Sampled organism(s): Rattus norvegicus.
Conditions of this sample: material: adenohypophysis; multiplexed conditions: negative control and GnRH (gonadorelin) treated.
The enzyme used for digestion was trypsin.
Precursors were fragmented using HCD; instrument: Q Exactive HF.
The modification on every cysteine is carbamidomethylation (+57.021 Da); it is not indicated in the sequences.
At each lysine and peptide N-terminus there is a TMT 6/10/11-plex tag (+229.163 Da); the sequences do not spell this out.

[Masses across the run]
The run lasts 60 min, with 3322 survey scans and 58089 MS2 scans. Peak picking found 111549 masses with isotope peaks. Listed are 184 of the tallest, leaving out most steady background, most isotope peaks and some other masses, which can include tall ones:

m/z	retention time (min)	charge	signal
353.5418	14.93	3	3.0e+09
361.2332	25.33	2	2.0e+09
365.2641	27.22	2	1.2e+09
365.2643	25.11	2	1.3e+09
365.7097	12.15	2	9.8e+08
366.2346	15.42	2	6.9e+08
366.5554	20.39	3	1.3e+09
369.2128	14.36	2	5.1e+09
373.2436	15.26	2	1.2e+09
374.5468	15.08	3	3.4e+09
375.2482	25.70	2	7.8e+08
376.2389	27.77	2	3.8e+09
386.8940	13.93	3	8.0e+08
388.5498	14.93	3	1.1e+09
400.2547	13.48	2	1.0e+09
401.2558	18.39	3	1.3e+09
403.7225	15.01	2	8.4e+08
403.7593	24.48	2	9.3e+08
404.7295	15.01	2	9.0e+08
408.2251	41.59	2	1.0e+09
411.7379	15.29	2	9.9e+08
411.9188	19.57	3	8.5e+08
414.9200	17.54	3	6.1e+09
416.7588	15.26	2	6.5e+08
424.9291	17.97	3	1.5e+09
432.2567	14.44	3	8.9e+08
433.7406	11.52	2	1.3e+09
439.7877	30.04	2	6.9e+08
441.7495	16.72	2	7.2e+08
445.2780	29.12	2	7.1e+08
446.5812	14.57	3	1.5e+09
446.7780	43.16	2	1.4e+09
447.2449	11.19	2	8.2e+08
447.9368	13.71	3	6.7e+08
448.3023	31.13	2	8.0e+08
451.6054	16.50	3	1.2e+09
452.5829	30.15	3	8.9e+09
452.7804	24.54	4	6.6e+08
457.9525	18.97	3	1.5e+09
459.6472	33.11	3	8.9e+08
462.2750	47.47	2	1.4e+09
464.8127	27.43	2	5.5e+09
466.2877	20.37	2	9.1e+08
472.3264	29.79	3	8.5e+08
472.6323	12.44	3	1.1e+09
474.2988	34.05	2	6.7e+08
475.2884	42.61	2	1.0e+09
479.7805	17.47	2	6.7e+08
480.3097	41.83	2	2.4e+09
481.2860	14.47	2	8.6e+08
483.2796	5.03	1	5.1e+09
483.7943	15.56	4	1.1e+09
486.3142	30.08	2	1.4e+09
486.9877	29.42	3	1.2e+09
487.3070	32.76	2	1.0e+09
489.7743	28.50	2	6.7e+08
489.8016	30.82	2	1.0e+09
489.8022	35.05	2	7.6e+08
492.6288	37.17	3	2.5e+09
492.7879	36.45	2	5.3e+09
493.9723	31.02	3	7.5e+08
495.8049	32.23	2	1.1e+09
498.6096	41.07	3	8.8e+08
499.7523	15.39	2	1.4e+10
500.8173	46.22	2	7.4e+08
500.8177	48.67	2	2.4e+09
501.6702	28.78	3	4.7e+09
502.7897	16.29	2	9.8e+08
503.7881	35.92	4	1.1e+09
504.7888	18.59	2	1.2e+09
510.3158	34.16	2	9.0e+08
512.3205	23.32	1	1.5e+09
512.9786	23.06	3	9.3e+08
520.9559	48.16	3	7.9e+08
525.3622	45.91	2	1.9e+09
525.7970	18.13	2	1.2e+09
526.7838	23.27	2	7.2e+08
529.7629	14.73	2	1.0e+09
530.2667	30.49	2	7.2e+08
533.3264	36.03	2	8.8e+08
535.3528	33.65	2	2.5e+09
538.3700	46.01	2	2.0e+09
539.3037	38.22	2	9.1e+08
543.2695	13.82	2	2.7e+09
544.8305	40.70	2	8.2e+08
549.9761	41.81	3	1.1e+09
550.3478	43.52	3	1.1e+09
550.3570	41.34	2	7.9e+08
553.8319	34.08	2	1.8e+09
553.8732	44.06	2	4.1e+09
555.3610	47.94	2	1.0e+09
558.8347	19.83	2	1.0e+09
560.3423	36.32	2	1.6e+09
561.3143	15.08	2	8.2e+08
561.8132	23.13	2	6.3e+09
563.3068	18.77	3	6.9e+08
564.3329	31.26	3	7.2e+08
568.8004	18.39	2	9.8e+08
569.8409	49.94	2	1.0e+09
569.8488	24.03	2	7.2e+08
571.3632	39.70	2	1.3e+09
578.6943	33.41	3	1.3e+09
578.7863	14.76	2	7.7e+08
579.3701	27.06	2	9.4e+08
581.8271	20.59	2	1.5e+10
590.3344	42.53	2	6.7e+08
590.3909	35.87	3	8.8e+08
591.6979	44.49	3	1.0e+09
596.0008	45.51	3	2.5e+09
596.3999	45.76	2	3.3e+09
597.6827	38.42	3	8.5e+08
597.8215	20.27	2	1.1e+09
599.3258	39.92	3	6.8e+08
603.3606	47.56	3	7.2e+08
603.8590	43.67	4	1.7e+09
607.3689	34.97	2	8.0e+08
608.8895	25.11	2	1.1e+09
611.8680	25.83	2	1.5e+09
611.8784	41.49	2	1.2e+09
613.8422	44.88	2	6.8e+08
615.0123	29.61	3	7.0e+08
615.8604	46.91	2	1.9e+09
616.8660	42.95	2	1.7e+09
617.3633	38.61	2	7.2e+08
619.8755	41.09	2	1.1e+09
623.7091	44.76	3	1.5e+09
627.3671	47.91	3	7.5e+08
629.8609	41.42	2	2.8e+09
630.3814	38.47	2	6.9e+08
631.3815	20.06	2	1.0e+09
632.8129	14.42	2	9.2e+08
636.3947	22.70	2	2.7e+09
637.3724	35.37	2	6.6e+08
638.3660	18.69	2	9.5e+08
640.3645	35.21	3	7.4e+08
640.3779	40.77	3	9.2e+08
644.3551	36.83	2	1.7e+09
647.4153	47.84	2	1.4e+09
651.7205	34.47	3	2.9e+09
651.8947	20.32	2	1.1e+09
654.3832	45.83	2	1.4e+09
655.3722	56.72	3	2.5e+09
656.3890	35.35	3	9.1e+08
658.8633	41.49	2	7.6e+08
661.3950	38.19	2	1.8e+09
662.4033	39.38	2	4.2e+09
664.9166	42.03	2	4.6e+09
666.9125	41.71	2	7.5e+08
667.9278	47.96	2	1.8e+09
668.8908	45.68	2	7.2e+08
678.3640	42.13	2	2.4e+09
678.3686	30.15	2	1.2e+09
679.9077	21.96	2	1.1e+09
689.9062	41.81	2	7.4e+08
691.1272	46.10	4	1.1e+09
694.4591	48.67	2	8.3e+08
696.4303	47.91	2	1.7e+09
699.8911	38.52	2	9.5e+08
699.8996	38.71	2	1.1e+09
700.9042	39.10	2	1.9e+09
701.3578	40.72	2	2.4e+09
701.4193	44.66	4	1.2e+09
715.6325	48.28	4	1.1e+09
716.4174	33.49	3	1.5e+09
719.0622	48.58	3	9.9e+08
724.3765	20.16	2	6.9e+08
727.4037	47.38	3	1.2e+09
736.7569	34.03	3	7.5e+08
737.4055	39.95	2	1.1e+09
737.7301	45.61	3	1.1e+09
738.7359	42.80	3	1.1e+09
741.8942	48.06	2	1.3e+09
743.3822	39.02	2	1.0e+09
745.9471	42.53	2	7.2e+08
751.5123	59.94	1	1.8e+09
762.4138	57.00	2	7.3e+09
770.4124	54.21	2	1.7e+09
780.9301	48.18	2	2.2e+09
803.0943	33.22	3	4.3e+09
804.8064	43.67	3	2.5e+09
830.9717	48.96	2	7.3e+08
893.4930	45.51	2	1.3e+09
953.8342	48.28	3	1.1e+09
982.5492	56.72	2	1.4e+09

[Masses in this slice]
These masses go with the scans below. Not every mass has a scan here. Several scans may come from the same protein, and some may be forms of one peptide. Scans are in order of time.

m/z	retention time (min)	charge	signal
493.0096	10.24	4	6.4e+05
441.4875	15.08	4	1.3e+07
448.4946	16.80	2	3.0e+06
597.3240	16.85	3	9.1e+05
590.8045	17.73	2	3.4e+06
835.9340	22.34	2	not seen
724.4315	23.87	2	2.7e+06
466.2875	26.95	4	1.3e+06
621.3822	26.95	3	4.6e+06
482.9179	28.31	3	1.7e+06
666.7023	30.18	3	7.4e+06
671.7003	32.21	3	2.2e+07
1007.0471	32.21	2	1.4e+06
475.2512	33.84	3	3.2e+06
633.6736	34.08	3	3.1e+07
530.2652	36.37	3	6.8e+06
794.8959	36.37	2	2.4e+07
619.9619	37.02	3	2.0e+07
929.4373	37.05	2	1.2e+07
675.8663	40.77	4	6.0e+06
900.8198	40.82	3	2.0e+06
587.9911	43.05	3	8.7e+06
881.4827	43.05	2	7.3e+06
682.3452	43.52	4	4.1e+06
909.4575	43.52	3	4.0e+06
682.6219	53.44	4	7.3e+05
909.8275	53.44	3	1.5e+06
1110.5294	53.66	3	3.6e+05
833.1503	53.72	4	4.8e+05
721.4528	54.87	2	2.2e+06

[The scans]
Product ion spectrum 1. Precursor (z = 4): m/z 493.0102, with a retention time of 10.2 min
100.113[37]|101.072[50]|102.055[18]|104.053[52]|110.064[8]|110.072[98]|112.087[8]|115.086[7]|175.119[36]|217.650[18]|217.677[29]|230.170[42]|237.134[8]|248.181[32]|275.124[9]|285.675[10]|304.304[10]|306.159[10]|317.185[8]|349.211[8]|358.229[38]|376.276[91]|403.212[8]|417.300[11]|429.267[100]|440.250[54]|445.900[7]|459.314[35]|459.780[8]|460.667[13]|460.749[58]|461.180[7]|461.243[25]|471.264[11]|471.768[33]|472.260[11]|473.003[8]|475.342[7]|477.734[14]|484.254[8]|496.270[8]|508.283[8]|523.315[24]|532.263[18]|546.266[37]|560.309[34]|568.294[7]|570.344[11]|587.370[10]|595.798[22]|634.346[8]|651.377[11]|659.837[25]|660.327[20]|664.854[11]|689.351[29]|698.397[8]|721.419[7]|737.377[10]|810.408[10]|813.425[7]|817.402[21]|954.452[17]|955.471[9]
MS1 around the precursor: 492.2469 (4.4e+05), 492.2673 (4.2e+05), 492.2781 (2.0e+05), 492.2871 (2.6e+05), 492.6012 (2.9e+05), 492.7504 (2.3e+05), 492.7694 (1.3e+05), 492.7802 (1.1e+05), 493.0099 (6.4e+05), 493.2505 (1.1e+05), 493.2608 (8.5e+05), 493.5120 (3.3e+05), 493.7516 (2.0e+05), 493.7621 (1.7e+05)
Annotated peaks:
* 101.072 = Q immonium
* 102.055 = E immonium
* 104.053 = M immonium
* 110.072 = H immonium
* 230.170 = tag ion
* 237.134 = int HV
* 275.124 = int HH
* 358.229 = b1
* 376.276 = y1
* 429.267 = b2
* 459.314 = y2-64
* 477.734 = b6^2
* 508.283 = y6^2
* 523.315 = y2
* 546.266 = b7^2
* 560.309 = b3
* 568.294 = y7-17^2
* 587.370 = y3-64
* 595.798 = b8^2
* 634.346 = y3-17
* 651.377 = y3
* 659.837 = b9^2
* 689.351 = b4
* 817.402 = b5
* 954.452 = b6
Top hit: QAMEQHHVQQM[Oxidation]K (firm, 99%)

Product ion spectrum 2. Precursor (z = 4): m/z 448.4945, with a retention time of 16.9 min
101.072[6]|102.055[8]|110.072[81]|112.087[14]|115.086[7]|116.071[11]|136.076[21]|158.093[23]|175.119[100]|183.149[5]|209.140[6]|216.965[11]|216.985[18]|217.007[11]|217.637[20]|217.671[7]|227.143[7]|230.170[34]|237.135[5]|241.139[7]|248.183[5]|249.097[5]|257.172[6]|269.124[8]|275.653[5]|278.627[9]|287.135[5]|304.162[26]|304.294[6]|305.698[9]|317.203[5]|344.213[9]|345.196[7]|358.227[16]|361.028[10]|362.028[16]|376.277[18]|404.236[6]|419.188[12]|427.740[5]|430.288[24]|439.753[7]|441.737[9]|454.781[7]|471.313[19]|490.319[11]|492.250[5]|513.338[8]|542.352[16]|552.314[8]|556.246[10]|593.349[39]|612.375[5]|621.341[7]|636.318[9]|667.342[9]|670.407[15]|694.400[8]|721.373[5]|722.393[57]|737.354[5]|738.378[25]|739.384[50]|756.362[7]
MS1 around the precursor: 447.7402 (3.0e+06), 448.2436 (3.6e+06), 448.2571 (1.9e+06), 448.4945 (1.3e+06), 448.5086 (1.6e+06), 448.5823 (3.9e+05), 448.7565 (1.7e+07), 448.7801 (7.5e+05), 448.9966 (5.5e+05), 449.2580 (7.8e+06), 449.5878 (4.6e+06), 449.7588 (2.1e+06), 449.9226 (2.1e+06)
Annotated peaks:
* 101.072 = Q immonium
* 102.055 = E immonium
* 110.072 = H immonium
* 112.087 = R-17 immonium
* 158.093 = y1-17
* 175.119 = y1
* 230.170 = tag ion
* 278.627 = y4^2
* 287.135 = y2-17
* 304.162 = y2
* 358.227 = b1
* 404.236 = b5^2
* 419.188 = y3
* 471.313 = b2
* 492.250 = y8^2
* 542.352 = b3
* 552.314 = b8-18^2
* 556.246 = y4
* 670.407 = b4
* 756.362 = y6
Top hit: QLAQHVQSLHDER selected as M+1 (firm, 99%)

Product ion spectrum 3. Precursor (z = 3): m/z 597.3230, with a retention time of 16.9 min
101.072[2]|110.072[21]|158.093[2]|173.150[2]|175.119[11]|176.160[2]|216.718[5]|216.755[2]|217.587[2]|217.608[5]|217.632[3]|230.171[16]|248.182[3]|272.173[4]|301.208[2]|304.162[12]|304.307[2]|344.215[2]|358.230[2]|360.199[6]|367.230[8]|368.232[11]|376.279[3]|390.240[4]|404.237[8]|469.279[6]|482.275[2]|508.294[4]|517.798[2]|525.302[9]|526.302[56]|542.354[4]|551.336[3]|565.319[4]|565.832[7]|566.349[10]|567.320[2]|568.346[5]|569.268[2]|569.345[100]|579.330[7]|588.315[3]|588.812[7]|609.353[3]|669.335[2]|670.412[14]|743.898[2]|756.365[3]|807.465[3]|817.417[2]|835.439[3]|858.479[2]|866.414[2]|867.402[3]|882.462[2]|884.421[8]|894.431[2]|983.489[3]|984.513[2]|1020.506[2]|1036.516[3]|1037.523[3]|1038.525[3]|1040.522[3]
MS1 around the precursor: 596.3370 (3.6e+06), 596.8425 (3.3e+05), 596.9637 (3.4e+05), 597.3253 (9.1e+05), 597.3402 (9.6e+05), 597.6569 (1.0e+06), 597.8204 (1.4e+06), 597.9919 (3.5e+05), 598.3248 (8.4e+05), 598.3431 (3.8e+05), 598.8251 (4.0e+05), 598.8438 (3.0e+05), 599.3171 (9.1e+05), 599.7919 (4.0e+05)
Annotated peaks:
* 101.072 = Q immonium
* 110.072 = H immonium
* 158.093 = y1-17
* 175.119 = y1
* 230.171 = tag ion
* 304.162 = y2
* 358.230 = b1
* 404.237 = b5^2
* 517.798 = b7^2
* 542.354 = b3
* 609.353 = b9-17^2
* 669.335 = y5
* 670.412 = b4
* 743.898 = b11^2
* 756.365 = y6
* 807.465 = b5
* 866.414 = y7-18
* 867.402 = y7-17
* 884.421 = y7
* 983.489 = y8
Top hit: QLAQHVQSLHDER (firm, 99%)

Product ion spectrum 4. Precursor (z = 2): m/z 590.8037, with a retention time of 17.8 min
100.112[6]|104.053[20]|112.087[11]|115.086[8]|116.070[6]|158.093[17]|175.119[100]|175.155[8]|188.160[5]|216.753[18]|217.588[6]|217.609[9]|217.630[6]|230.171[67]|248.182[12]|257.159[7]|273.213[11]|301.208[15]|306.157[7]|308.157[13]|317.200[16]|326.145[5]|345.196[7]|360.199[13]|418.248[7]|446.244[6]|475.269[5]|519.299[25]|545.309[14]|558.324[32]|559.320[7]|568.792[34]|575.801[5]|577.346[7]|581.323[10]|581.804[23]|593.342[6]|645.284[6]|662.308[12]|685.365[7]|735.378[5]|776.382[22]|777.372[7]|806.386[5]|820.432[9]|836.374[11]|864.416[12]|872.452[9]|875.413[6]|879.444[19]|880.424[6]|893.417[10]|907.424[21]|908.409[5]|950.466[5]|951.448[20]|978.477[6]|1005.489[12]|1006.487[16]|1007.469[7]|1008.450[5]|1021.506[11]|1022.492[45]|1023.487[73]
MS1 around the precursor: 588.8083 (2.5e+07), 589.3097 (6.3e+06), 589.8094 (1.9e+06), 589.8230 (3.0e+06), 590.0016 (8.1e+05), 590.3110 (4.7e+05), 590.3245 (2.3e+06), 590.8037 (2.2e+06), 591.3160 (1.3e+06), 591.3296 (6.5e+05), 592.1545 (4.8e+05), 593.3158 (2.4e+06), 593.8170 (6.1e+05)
Annotated peaks:
* 104.053 = M immonium
* 112.087 = R-17 immonium
* 158.093 = y1-17
* 175.119 = y1
* 230.171 = tag ion
* 257.159 = y2-17
* 317.200 = b1
* 418.248 = b2
* 519.299 = b3
* 581.804 = precursor-18^2
* 645.284 = y5-17
* 662.308 = y5
* 776.382 = b5
* 864.416 = y7
* 907.424 = b6
* 1006.487 = b7
Top hit: STTPCMVR (firm, 99%)

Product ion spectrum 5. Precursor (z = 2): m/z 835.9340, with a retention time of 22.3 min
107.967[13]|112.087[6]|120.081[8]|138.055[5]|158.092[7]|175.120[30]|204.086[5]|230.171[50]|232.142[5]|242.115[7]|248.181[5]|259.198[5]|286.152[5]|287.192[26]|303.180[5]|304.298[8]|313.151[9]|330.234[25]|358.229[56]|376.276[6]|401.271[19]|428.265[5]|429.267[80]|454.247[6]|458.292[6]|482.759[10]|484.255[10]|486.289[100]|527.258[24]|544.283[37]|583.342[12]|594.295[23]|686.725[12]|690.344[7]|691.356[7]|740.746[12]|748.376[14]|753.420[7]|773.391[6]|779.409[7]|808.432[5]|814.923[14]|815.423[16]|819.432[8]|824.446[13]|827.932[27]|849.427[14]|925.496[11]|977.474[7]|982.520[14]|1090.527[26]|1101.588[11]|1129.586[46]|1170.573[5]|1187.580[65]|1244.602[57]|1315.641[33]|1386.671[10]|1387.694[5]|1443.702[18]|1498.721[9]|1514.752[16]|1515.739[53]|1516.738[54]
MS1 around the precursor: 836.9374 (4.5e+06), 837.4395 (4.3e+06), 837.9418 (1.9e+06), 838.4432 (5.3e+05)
Annotated peaks: -
Top hit: unidentified

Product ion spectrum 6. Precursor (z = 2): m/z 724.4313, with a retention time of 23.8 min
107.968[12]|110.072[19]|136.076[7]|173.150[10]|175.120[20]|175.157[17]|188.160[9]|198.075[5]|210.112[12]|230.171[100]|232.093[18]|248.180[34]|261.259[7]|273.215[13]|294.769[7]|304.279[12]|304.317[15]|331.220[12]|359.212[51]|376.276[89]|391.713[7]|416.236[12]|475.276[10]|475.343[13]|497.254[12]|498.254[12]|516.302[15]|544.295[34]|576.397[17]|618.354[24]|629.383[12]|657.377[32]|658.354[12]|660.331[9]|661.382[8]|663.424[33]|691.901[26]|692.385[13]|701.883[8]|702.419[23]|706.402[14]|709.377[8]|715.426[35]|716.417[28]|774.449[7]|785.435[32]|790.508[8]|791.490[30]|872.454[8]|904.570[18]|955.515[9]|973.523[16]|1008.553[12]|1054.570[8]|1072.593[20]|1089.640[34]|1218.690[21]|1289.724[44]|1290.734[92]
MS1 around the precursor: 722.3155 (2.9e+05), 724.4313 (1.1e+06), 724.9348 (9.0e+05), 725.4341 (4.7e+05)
Annotated peaks:
* 230.171 = tag ion
* 331.220 = a1
* 359.212 = b1
* 376.276 = y1
* 416.236 = b2
* 475.343 = y2
* 516.302 = a3
* 544.295 = b3
* 576.397 = y3
* 629.383 = a4
* 657.377 = b4
* 663.424 = y4
* 715.426 = precursor-18^2
* 774.449 = y5-17
* 785.435 = b5
* 791.490 = y5
* 872.454 = b6
* 904.570 = y6
* 955.515 = b7-18
* 973.523 = b7
* 1054.570 = b8-18
* 1072.593 = b8
* 1089.640 = y8
Top hit: EGQLQSTVK (firm, 99%)

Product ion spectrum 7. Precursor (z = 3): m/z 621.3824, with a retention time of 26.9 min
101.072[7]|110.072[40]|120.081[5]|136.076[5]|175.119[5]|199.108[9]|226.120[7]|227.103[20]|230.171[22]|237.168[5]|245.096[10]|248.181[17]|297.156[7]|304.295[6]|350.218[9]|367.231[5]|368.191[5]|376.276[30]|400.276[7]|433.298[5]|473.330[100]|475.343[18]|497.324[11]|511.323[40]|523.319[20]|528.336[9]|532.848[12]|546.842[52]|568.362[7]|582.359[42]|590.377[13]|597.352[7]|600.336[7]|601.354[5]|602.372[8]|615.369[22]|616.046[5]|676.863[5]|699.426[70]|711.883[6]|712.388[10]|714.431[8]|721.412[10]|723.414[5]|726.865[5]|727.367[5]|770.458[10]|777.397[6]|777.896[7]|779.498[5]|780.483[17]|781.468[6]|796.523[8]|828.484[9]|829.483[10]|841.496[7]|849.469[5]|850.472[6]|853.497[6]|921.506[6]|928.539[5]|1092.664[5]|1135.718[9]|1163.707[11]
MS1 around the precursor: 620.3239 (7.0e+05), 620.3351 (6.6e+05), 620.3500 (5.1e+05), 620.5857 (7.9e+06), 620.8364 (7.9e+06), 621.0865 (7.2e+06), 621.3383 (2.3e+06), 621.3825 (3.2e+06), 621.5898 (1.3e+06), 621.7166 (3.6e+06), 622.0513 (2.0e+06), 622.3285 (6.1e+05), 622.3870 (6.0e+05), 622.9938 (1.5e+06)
Annotated peaks:
* 101.072 = Q immonium
* 199.108 = int TP
* 226.120 = int PQ
* 227.103 = int PE
* 230.171 = tag ion
* 237.168 = y2^2
* 297.156 = int PQA
* 350.218 = y4^2
* 368.191 = int PQAA
* 376.276 = y1
* 473.330 = y2
* 511.323 = b7^2
* 546.842 = b8^2
* 582.359 = b9^2
* 602.372 = y3
* 699.426 = y4
* 770.458 = y5
* 779.498 = b5-17
* 796.523 = b5
* 841.496 = y6
* 1135.718 = a9
* 1163.707 = b9
Top hit: RPLVTPQAAPEPK (firm, 99%)
Probably mixed in: AVQSVNVTHDAAHAQMDVK [z=4] - b2 400.276, y2 475.343, b3 528.336, y3 590.377, b4 615.369, y4 721.412, b6 828.484, y5 849.469

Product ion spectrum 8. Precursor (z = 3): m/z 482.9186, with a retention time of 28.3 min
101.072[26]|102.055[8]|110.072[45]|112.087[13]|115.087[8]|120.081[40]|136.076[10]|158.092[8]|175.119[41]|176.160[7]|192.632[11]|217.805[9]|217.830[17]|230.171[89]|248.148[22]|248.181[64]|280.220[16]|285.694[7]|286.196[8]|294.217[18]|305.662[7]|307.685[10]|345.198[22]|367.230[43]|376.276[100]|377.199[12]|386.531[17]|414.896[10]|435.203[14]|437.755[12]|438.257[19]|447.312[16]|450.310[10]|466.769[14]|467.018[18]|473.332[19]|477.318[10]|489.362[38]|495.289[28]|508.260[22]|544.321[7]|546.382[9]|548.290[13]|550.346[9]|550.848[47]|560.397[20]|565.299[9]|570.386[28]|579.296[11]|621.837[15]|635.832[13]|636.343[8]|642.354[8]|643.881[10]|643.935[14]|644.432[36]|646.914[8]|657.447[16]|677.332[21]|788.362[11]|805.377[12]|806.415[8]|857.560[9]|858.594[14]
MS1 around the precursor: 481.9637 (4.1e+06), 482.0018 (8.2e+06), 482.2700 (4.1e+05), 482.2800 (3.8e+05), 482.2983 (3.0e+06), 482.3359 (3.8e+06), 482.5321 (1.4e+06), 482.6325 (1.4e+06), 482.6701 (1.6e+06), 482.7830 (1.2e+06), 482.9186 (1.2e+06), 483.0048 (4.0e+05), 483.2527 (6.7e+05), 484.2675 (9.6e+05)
Annotated peaks:
* 101.072 = Q immonium
* 102.055 = E immonium
* 110.072 = H immonium
* 112.087 = R-17 immonium
* 120.081 = F immonium
* 158.092 = y1-17
* 175.119 = y1
* 230.171 = tag ion
* 248.148 = b2^2
* 367.230 = b1
* 377.199 = b4-17^2
* 435.203 = y3
* 495.289 = b2
* 548.290 = y4
* 642.354 = b3
* 677.332 = y5
* 788.362 = y6-17
Top hit: HQFQELMER (firm, 99%)

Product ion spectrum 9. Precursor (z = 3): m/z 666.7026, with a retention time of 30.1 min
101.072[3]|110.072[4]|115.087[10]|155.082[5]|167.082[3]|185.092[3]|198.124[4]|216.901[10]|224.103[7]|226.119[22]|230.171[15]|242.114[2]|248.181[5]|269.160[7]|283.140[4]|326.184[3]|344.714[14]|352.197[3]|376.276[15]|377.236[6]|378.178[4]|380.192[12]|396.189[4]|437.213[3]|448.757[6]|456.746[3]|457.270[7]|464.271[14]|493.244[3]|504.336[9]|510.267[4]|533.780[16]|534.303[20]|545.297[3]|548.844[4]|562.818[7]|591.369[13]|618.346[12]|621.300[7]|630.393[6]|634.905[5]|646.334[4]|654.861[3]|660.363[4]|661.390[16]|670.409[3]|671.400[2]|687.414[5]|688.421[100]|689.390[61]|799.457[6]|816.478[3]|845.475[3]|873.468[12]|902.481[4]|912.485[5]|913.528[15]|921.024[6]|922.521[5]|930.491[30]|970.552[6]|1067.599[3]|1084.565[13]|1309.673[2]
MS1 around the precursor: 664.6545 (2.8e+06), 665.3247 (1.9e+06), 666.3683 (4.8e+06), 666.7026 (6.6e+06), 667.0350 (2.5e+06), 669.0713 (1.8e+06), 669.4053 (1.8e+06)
Annotated peaks:
* 101.072 = Q immonium
* 155.082 = int PG
* 167.082 = int SP-18
* 185.092 = int SP
* 198.124 = int PQ-28
* 224.103 = int SPG-18
* 226.119 = int PQ
* 230.171 = tag ion
* 242.114 = int SPG
* 283.140 = int GPQ
* 344.714 = y4^2
* 376.276 = y1
* 377.236 = b1
* 380.192 = int PGPQ
* 396.189 = int PSGPG
* 448.757 = y6-17^2
* 457.270 = y6^2
* 464.271 = b2
* 493.244 = int PSGPGP
* 504.336 = y2
* 534.303 = y8^2
* 562.818 = y9^2
* 591.369 = y3
* 618.346 = b4
* 654.861 = y11^2
* 660.363 = precursor-18^3
* 661.390 = a5
* 670.409 = y4-18
* 671.400 = y4-17
* 688.421 = y4
* 689.390 = b5
* 799.457 = y5-17
* 816.478 = y5
* 845.475 = a7
* 873.468 = b7
* 912.485 = b8-18
* 913.528 = y6
* 930.491 = b8
* 970.552 = y7
* 1067.599 = y8
* 1084.565 = b10
* 1309.673 = b12
Top hit: FSPGAPSGPGPQPSQK selected as M+1 (firm, 99%)

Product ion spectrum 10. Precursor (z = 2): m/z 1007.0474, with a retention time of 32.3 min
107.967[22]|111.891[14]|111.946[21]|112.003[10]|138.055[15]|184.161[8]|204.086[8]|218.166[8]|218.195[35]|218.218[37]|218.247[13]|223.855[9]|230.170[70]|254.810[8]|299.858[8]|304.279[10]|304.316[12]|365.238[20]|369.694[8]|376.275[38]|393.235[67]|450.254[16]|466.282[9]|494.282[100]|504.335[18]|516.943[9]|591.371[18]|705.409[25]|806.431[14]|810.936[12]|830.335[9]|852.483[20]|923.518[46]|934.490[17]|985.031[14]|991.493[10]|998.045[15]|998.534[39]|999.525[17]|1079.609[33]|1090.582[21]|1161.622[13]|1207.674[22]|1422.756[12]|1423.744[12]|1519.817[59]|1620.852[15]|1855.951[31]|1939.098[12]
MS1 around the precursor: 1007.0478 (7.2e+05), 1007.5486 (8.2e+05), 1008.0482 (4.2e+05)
Annotated peaks:
* 230.170 = tag ion
* 365.238 = a1
* 376.275 = y1
* 393.235 = b1
* 466.282 = a2
* 494.282 = b2
* 504.335 = y3
* 591.371 = y4
* 705.409 = y5
* 806.431 = b5
* 810.936 = y14^2
* 852.483 = y6
* 923.518 = y7
* 934.490 = b6
* 991.493 = b7
* 998.045 = precursor-18^2
* 998.534 = precursor-17^2
* 1079.609 = y9
* 1090.582 = b8
* 1161.622 = b9
* 1207.674 = y10
* 1422.756 = y12
* 1519.817 = y13
* 1620.852 = y14
Top hit: YTPSQQGVAFNSGAK (firm, 99%)

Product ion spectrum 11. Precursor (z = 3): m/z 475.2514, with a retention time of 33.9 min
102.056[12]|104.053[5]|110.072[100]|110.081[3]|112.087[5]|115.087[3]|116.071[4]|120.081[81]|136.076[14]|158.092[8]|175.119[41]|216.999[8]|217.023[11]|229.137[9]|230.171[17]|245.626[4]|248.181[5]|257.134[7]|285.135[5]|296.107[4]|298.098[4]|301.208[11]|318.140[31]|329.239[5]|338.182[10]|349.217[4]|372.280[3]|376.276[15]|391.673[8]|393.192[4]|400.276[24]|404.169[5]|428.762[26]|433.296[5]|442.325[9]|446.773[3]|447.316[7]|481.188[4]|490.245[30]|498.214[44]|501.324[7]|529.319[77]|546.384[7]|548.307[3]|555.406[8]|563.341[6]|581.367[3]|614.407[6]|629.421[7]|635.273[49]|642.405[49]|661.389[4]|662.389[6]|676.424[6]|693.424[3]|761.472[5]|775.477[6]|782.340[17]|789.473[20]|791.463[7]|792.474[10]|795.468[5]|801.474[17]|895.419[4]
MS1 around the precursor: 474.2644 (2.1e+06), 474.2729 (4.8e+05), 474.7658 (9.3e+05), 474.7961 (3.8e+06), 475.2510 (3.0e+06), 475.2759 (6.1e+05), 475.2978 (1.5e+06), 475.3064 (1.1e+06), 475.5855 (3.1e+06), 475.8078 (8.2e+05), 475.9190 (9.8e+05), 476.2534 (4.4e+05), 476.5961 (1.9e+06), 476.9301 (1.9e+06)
Annotated peaks:
* 102.056 = E immonium
* 110.072 = H immonium
* 112.087 = R-17 immonium
* 120.081 = F immonium
* 136.076 = Y immonium
* 158.092 = y1-17
* 175.119 = y1
* 230.171 = tag ion
* 285.135 = int FH
* 298.098 = int HC
* 301.208 = b1
* 318.140 = y4^2
* 338.182 = y2
* 372.280 = a2
* 391.673 = y5^2
* 400.276 = b2
* 481.188 = y3-17
* 498.214 = y3
* 501.324 = a3
* 529.319 = b3
* 614.407 = a4
* 635.273 = y4
* 642.405 = b4
* 761.472 = a5
* 782.340 = y5
* 789.473 = b5
* 895.419 = y6
Top hit: AVELFHCYR (firm, 99%)

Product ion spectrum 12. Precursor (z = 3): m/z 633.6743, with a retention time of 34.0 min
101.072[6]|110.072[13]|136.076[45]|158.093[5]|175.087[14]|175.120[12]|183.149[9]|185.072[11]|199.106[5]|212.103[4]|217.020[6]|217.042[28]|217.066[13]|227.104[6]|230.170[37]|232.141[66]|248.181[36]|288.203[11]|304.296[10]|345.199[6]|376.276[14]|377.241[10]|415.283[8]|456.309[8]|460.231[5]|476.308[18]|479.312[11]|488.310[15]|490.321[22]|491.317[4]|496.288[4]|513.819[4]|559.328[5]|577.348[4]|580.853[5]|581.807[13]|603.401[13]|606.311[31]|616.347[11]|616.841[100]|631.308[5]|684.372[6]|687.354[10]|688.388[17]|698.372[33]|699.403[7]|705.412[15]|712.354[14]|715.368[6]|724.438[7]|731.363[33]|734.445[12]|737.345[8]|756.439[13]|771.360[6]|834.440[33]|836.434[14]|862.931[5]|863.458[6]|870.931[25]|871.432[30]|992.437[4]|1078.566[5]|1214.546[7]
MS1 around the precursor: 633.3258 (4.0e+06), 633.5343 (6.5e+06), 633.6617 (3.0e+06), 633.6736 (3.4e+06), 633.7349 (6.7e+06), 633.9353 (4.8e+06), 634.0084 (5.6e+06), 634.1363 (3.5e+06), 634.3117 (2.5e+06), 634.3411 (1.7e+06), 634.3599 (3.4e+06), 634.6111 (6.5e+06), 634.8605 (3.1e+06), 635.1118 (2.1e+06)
Annotated peaks:
* 158.093 = y1-17
* 175.120 = y1
* 230.170 = tag ion
* 232.141 = y2
* 377.241 = b1
* 476.308 = b2
* 606.311 = y9^2
* 688.388 = b4
* 712.354 = y11^2
* 834.440 = b11^2
Top hit: FVPDKEFSGSDGR (good, 90%)

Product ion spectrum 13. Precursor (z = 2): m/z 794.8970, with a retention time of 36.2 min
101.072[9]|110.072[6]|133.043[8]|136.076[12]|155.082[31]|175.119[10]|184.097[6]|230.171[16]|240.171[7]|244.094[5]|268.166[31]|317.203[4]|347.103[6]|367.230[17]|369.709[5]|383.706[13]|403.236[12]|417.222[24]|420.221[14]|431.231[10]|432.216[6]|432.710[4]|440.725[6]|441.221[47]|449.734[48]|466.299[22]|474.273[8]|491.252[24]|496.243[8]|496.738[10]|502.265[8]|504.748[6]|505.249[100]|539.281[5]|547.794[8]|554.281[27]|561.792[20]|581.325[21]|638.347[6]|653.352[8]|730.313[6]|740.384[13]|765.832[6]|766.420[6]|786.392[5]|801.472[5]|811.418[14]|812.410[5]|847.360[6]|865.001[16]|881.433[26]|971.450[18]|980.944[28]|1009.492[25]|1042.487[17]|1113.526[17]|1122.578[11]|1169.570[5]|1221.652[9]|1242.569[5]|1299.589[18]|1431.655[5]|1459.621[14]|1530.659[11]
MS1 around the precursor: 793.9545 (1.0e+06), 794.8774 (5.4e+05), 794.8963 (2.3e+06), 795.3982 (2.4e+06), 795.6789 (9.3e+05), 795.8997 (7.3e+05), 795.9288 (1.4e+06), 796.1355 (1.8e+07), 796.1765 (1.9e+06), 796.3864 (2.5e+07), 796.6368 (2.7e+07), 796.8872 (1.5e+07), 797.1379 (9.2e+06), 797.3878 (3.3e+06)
Annotated peaks:
* 136.076 = Y immonium
* 175.119 = y1
* 230.171 = tag ion
* 317.203 = b1
* 420.221 = y4
* 786.392 = precursor-17^2
* 1169.570 = b8
Top hit: SLAENYFDSTGR (good, 90%)

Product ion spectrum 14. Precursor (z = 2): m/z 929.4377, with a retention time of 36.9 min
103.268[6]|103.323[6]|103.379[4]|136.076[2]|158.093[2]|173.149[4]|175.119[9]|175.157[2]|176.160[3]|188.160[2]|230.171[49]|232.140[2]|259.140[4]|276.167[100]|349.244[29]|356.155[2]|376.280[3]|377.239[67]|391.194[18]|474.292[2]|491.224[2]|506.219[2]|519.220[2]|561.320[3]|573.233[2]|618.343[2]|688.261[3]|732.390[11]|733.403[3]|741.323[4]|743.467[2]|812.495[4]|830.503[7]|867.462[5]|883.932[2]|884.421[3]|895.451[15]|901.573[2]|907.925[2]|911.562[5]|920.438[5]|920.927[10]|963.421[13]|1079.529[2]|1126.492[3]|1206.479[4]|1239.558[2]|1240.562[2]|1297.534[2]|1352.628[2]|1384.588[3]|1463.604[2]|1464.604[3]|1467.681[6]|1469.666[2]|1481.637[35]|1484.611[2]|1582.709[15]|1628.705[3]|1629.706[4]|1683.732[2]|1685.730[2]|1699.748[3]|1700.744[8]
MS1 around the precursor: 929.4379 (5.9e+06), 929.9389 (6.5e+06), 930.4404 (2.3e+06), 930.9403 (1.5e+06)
Annotated peaks:
* 136.076 = Y immonium
* 158.093 = y1-17
* 175.119 = y1
* 230.171 = tag ion
* 259.140 = y2-17
* 276.167 = y2
* 349.244 = a1
* 356.155 = int PSGN
* 377.239 = b1
* 391.194 = y3
* 474.292 = b2
* 506.219 = y4
* 519.220 = int PSGNY
* 561.320 = b3
* 573.233 = int PSCLD
* 618.343 = b4
* 688.261 = int PSCLDD
* 732.390 = b5
* 741.323 = y13^2
* 867.462 = a6
* 895.451 = b6
* 920.438 = precursor-18^2
* 920.927 = precursor-17^2
* 963.421 = y8
* 1079.529 = b8
* 1126.492 = y9
* 1239.558 = b9
* 1240.562 = b9 iso1
* 1297.534 = y11
* 1352.628 = b10
* 1384.588 = y12
* 1463.604 = y13-18
* 1464.604 = y13-17
* 1467.681 = b11
* 1481.637 = y13
* 1582.709 = b12
* 1683.732 = b13
Top hit: FPSGNYPSCLDDTR (firm, 99%)

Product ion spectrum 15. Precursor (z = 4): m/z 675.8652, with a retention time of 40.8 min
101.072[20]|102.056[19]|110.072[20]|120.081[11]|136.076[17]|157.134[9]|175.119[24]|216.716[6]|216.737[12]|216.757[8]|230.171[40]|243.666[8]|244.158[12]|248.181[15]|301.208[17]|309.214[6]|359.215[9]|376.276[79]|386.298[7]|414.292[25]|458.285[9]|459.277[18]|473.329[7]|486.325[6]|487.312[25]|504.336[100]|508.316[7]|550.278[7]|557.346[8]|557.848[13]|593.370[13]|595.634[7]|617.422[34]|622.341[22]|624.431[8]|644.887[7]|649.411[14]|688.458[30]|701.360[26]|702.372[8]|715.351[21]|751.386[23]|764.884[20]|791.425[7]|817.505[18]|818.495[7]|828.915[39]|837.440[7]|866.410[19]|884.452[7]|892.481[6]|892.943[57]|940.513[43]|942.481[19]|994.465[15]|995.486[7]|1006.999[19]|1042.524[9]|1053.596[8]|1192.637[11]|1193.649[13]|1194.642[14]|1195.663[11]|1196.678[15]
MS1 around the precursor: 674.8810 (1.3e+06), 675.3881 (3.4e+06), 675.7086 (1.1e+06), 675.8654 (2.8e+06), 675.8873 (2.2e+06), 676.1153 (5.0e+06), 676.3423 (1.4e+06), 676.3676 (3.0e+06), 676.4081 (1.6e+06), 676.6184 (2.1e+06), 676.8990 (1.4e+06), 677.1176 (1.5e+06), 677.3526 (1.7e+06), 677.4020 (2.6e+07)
Annotated peaks:
* 101.072 = Q immonium
* 102.056 = E immonium
* 110.072 = H immonium
* 136.076 = Y immonium
* 230.171 = tag ion
* 244.158 = y2-17^2
* 301.208 = b1
* 309.214 = y3^2
* 376.276 = y1
* 459.277 = b3
* 486.325 = y2-18
* 487.312 = y2-17
* 504.336 = y2
* 617.422 = y3
* 622.341 = b4
* 688.458 = y4
* 715.351 = b11^2
* 751.386 = b5
* 764.884 = b12^2
* 817.505 = y5
* 828.915 = b13^2
* 866.410 = b6
* 892.943 = b14^2
* 942.481 = b15^2
* 994.465 = b7
* 1006.999 = b16^2
* 1042.524 = b17^2
Top hit: ASAYEDQLQGHVQQVEALQK (firm, 99%)

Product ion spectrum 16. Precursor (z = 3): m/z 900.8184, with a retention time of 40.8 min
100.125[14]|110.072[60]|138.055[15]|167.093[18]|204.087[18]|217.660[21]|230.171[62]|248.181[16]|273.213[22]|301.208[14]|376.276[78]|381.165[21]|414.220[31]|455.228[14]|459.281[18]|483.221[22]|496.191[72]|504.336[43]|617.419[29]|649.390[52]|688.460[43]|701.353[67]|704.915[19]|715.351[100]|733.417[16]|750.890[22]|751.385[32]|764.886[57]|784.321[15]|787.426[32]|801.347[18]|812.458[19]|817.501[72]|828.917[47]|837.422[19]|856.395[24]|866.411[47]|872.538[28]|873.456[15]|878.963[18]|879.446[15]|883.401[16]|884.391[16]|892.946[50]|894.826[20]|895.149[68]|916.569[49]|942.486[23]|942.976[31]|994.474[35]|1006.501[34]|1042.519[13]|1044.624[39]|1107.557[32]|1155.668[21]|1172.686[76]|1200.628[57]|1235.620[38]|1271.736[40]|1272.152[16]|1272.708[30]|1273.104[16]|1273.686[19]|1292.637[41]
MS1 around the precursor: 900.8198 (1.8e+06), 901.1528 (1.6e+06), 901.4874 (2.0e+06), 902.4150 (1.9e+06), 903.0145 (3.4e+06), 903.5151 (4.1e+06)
Same neutral mass as scan 15, at another charge and at about the same time. The peaks in common include that scan's b14^2, b15^2, b17^2, y1, y2, y3, y4 and y5.
Annotated peaks:
* 110.072 = H immonium
* 230.171 = tag ion
* 273.213 = a1
* 301.208 = b1
* 376.276 = y1
* 459.281 = b3
* 504.336 = y2
* 617.419 = y3
* 688.460 = y4
* 704.915 = y10^2
* 715.351 = b11^2
* 733.417 = y11^2
* 751.385 = b5
* 764.886 = b12^2
* 817.501 = y5
* 828.917 = b13^2
* 866.411 = b6
* 892.946 = b14^2
* 894.826 = precursor-18^3
* 895.149 = precursor-17^3
* 916.569 = y6
* 942.486 = b15^2
* 994.474 = b7
* 1042.519 = b17^2
* 1044.624 = y7
* 1107.557 = b8
* 1155.668 = y8-17
* 1172.686 = y8
* 1200.628 = y19^2
* 1235.620 = b9
* 1292.637 = b10
Top hit: ASAYEDQLQGHVQQVEALQK (firm, 99%)

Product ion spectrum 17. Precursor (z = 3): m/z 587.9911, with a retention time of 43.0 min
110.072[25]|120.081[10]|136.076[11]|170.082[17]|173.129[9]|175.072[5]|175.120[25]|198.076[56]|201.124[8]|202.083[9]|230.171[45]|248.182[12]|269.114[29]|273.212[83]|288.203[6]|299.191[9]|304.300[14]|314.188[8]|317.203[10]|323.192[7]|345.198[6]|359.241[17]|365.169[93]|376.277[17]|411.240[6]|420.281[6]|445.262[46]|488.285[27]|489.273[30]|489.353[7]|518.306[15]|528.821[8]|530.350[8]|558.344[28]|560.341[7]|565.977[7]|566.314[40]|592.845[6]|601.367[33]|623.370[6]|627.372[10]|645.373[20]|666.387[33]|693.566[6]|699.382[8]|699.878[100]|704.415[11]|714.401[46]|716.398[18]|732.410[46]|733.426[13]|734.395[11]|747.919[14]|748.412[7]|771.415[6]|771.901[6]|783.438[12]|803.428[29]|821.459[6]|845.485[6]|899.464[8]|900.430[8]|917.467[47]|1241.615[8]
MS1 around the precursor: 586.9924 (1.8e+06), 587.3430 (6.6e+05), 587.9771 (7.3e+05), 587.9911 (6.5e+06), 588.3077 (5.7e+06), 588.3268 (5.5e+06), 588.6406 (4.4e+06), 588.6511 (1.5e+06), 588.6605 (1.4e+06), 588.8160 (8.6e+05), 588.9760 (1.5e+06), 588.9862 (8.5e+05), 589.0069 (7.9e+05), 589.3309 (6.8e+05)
Annotated peaks:
* 175.120 = y1
* 230.171 = tag ion
* 288.203 = y2
* 317.203 = b1
* 359.241 = y3
* 445.262 = b2
* 488.285 = y4
* 530.350 = a3
* 558.344 = b3
* 601.367 = y5
* 627.372 = b4-18
* 645.373 = b4
* 704.415 = a5
* 714.401 = b5-18
* 716.398 = y6
* 732.410 = b5
* 803.428 = y7
* 845.485 = b6
* 899.464 = y8-18
* 900.430 = y8-17
* 917.467 = y8
Top hit: SQISSINSDIEALR (firm, 99%)

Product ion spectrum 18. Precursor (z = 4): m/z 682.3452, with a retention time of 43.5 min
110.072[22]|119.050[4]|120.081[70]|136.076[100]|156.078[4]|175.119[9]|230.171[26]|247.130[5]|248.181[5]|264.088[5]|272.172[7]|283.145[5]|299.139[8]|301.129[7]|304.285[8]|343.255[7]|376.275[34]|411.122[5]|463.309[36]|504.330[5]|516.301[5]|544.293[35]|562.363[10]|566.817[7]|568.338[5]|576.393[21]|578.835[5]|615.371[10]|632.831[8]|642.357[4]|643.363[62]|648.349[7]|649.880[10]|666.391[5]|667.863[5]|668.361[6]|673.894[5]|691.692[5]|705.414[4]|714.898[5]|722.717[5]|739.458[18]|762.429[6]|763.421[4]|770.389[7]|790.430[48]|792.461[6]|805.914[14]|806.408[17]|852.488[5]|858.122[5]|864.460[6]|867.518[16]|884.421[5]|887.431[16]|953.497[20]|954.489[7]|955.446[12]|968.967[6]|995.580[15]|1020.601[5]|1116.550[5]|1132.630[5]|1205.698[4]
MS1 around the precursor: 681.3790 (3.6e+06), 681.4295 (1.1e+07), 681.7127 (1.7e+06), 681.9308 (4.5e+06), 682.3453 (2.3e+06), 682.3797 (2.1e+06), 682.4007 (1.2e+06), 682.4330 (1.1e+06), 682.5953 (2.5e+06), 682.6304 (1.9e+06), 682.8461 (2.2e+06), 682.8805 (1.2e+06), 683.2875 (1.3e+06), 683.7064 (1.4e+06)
Annotated peaks:
* 110.072 = H immonium
* 120.081 = F immonium
* 136.076 = Y immonium
* 230.171 = tag ion
* 301.129 = int YH
* 376.275 = y1
* 463.309 = y2
* 516.301 = a3
* 544.293 = b3
* 566.817 = y7^2
* 576.393 = y3
* 615.371 = a4
* 643.363 = b4
* 648.349 = y8^2
* 739.458 = y4
* 770.389 = y10^2
* 790.430 = b5
* 805.914 = y11^2
* 806.408 = y11^2 iso1
* 867.518 = y5
* 887.431 = y12^2
* 953.497 = b6
* 968.967 = y13^2
* 995.580 = y6
* 1116.550 = b7
* 1132.630 = y7
Top hit: EGQVFYYAEDYHQQYLSK (firm, 99%)

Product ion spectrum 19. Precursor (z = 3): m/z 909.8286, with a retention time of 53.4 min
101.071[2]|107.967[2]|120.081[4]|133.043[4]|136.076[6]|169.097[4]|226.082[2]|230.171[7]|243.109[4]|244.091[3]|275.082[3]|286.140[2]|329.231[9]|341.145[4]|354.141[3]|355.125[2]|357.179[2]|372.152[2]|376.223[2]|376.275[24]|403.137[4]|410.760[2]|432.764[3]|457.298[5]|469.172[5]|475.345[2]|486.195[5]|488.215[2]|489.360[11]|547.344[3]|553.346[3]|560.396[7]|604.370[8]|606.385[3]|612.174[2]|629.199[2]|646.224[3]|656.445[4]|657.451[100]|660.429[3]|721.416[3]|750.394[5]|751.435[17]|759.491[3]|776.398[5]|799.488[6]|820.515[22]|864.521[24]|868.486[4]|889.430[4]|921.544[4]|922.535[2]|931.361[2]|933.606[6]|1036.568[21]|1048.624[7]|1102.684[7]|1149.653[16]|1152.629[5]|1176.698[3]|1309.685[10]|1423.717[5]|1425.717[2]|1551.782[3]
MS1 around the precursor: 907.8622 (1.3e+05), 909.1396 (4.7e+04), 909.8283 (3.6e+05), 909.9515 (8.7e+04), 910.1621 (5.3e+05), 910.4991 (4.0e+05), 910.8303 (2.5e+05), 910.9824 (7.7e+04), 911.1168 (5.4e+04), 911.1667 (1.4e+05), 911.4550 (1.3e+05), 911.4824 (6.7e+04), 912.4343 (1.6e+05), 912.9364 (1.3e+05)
Annotated peaks:
* 101.071 = Q immonium
* 120.081 = F immonium
* 133.043 = C(cam) immonium
* 136.076 = Y immonium
* 169.097 = int PA
* 230.171 = tag ion
* 243.109 = int NQ
* 244.091 = int QD
* 275.082 = int CN
* 286.140 = int IGD
* 329.231 = y4^2
* 357.179 = int QDL
* 372.152 = int QQD
* 376.275 = y1
* 403.137 = int CNQ
* 410.760 = y5^2
* 457.298 = b2
* 486.195 = int NQQD
* 489.360 = y2
* 560.396 = y3
* 604.370 = b3
* 657.451 = y4
* 751.435 = b4
* 820.515 = y5
* 864.521 = b5
* 921.544 = b6
* 933.606 = y6
* 1036.568 = b7
* 1048.624 = y7
* 1149.653 = b8
* 1176.698 = y8
* 1309.685 = b9
* 1423.717 = b10
* 1551.782 = b11
Top hit: VQFFIGDLCNQQDLYPALK (firm, 99%)

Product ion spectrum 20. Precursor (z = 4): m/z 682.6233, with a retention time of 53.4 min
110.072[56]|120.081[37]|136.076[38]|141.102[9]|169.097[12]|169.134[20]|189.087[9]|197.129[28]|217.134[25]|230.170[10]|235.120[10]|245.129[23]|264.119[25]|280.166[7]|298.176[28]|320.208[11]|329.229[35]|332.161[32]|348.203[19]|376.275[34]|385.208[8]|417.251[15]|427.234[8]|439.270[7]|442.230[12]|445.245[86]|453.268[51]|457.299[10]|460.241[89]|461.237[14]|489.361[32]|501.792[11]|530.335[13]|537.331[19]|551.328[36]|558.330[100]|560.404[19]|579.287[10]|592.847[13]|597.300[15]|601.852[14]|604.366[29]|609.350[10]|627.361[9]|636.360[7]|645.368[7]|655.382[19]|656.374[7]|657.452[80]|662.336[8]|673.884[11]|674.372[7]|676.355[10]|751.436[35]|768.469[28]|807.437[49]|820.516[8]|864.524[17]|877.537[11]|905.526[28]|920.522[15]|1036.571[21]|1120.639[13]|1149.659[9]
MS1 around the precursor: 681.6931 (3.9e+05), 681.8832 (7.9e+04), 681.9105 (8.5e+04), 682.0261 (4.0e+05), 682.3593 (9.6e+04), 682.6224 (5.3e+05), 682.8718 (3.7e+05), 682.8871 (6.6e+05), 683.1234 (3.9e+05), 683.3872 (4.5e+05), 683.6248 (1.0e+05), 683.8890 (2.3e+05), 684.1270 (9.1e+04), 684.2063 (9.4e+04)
The same neutral mass as scan 19, in a different charge state and at about the same time. Recurring here: that scan's b7, b8, y1, y2, y3, y4, y4^2 and y5.
Annotated peaks:
* 120.081 = F immonium
* 136.076 = Y immonium
* 230.170 = tag ion
* 329.229 = y4^2
* 332.161 = int YPA
* 376.275 = y1
* 445.245 = int LYPA
* 457.299 = b2
* 489.361 = y2
* 560.404 = y3
* 604.366 = b3
* 657.452 = y4
* 751.436 = b4
* 820.516 = y5
* 864.524 = b5
* 1036.571 = b7
* 1149.659 = b8
Top hit: VQFFIGDLCNQQDLYPALK (firm, 99%)

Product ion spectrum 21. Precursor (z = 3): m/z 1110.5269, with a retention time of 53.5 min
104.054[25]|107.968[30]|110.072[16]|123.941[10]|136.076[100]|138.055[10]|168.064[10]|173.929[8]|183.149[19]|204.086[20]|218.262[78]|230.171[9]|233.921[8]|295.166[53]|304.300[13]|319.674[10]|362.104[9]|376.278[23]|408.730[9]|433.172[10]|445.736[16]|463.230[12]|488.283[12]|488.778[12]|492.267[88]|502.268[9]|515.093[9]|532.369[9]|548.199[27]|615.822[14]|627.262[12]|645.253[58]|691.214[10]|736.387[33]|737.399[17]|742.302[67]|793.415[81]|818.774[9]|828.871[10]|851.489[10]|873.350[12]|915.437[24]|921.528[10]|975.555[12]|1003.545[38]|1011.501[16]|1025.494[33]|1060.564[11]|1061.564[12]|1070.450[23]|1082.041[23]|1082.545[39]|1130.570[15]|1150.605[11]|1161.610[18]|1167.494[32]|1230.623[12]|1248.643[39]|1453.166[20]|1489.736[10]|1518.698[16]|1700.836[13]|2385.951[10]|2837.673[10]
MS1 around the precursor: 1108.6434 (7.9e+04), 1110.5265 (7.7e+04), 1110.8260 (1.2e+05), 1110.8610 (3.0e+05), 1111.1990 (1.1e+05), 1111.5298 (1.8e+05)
Annotated peaks:
* 104.054 = M immonium
* 110.072 = H immonium
* 136.076 = Y immonium
* 230.171 = tag ion
* 295.166 = y2
* 362.104 = int DDM
* 433.172 = int PGYD
* 463.230 = int PDHL
* 492.267 = b2
* 548.199 = int PGYDD
* 645.253 = int PPGYDD
* 736.387 = b4
* 793.415 = b5
* 975.555 = a7
* 1003.545 = b7
* 1025.494 = b18^2
* 1060.564 = b8
* 1061.564 = b8 iso1
* 1070.450 = y9
* 1082.041 = b19^2
* 1082.545 = b19^2 iso1
* 1130.570 = b20^2
* 1161.610 = b9
* 1167.494 = y10
* 1230.623 = b10-18
* 1248.643 = b10
* 1489.736 = b13
* 1700.836 = b15
Top hit: FDPFGPIGTSPSGPNPDHLPPPGYDDMYL (good, 90%)

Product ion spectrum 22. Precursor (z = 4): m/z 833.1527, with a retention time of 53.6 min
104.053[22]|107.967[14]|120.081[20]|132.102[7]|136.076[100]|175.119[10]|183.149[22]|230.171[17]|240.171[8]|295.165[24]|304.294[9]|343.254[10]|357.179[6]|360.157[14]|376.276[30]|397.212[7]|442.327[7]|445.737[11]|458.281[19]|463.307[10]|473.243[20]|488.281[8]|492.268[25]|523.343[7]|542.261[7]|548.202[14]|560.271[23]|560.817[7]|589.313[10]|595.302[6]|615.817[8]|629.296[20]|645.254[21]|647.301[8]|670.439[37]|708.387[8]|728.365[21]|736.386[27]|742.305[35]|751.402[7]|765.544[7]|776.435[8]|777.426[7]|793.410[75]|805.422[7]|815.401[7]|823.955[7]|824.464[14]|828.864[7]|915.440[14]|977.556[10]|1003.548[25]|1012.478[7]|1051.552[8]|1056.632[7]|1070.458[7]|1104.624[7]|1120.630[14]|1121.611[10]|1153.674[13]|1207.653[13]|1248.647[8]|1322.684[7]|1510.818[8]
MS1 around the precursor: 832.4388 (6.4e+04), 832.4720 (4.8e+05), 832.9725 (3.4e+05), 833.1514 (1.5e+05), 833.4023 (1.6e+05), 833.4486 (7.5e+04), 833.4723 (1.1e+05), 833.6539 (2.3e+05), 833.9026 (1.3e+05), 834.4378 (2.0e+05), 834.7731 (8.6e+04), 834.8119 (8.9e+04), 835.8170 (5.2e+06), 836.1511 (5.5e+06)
Same neutral mass as scan 21, in a different charge state and at about the same time. Recurring here: that scan's b2, b4, b5, b7, b10, y2 and y9.
Annotated peaks:
* 104.053 = M immonium
* 120.081 = F immonium
* 132.102 = y1
* 136.076 = Y immonium
* 230.171 = tag ion
* 295.165 = y2
* 360.157 = int DPF
* 492.268 = b2
* 548.202 = int PGYDD
* 589.313 = b3
* 645.254 = int PPGYDD
* 736.386 = b4
* 793.410 = b5
* 1003.548 = b7
* 1070.458 = y9
* 1248.647 = b10
Top hit: FDPFGPIGTSPSGPNPDHLPPPGYDDMYL (good, 90%)

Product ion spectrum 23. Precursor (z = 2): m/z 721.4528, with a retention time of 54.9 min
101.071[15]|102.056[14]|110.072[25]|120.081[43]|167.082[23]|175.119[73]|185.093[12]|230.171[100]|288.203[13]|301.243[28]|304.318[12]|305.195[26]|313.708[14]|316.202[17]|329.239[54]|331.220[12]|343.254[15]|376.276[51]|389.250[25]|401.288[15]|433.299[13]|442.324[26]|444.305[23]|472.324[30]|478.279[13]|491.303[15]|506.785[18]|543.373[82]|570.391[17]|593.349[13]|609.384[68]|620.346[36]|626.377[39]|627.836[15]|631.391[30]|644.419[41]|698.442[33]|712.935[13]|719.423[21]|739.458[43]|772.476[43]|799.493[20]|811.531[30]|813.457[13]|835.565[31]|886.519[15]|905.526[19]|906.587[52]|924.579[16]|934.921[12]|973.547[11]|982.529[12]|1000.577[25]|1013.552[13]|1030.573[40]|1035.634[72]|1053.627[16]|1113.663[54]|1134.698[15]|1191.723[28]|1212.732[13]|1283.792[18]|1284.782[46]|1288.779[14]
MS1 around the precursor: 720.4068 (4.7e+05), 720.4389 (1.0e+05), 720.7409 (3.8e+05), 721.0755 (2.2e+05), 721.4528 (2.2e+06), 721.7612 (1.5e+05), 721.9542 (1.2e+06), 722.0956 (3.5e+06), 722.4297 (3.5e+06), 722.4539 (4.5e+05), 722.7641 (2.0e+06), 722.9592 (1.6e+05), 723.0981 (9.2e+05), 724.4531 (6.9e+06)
Annotated peaks:
* 101.071 = Q immonium
* 102.056 = E immonium
* 175.119 = y1
* 230.171 = tag ion
* 288.203 = y2
* 301.243 = a1
* 329.239 = b1
* 389.250 = y3
* 442.324 = b2
* 698.442 = b4
* 712.935 = precursor-17^2
* 811.531 = b5
* 906.587 = b6-18
* 1000.577 = y8
* 1035.634 = b7-18
* 1113.663 = y9
Top hit: VIQQILETLR (firm, 99%)

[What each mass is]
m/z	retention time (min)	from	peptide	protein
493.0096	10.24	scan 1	QAMEQHHVQQM[Oxidation]K	Mprip
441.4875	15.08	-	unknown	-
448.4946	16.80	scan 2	QLAQHVQSLHDER selected as M+1	Mprip
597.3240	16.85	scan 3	QLAQHVQSLHDER	Mprip
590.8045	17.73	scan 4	STTPCMVR	Zhx2
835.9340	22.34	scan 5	unknown	-
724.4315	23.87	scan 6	EGQLQSTVK	Mprip
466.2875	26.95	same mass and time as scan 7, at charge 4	RPLVTPQAAPEPK	Zhx2
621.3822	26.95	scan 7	RPLVTPQAAPEPK	Zhx2
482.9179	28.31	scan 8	HQFQELMER	Mprip
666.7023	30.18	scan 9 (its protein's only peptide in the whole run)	FSPGAPSGPGPQPSQK selected as M+1	Zyx (rests on one peptide)
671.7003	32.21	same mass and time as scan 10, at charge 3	YTPSQQGVAFNSGAK	Snw1
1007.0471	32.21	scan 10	YTPSQQGVAFNSGAK	Snw1
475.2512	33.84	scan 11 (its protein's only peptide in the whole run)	AVELFHCYR	Ptpn9 (rests on one peptide)
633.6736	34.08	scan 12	FVPDKEFSGSDGR	Snw1
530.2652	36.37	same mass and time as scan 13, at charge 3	SLAENYFDSTGR	Lancl1
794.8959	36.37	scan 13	SLAENYFDSTGR	Lancl1
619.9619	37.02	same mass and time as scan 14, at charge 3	FPSGNYPSCLDDTR	Lancl1
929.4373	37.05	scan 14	FPSGNYPSCLDDTR	Lancl1
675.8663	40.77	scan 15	ASAYEDQLQGHVQQVEALQK	Mprip
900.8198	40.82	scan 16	ASAYEDQLQGHVQQVEALQK	Mprip
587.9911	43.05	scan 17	SQISSINSDIEALR	Mprip
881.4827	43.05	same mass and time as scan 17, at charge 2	SQISSINSDIEALR	Mprip
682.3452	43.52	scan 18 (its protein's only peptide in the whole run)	EGQVFYYAEDYHQQYLSK	Msra (rests on one peptide)
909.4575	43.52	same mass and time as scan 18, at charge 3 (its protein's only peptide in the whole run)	EGQVFYYAEDYHQQYLSK	Msra (rests on one peptide)
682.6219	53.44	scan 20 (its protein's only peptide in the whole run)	VQFFIGDLCNQQDLYPALK	Nsdhl (rests on one peptide)
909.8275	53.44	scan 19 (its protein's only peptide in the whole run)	VQFFIGDLCNQQDLYPALK	Nsdhl (rests on one peptide)
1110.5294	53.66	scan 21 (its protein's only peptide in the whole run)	FDPFGPIGTSPSGPNPDHLPPPGYDDMYL	Psmf1 (rests on one peptide)
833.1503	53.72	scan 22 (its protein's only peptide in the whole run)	FDPFGPIGTSPSGPNPDHLPPPGYDDMYL	Psmf1 (rests on one peptide)
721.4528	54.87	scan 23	VIQQILETLR	Mprip

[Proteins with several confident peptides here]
- Scans 1, 2, 3, 6, 8, 15, 16, 17 and 23: 7 peptides of Myosin phosphatase Rho interacting protein (Mprip, A0A0G2JUR5). These scans cover residues 1051-1070, 1099-1111, 1116-1124, 1301-1309, 1724-1733, 1987-1998 and 2183-2196 of its 2428 residues.
- Scans 4 and 7: 2 peptides of Zinc fingers and homeoboxes protein 2 (Zhx2, Q80VX4). These scans cover residues 7-14 and 407-419 of its 836 residues.
- Scans 10 and 12: 2 peptides of SNW domain-containing protein 1 (Snw1, D4A8G7). These scans cover residues 237-251 and 530-542 of its 594 residues.
- Scans 13 and 14: 2 peptides of Glutathione S-transferase LANCL1 (Lancl1, Q9QX69). These scans cover residues 16-27 and 256-269 of its 399 residues.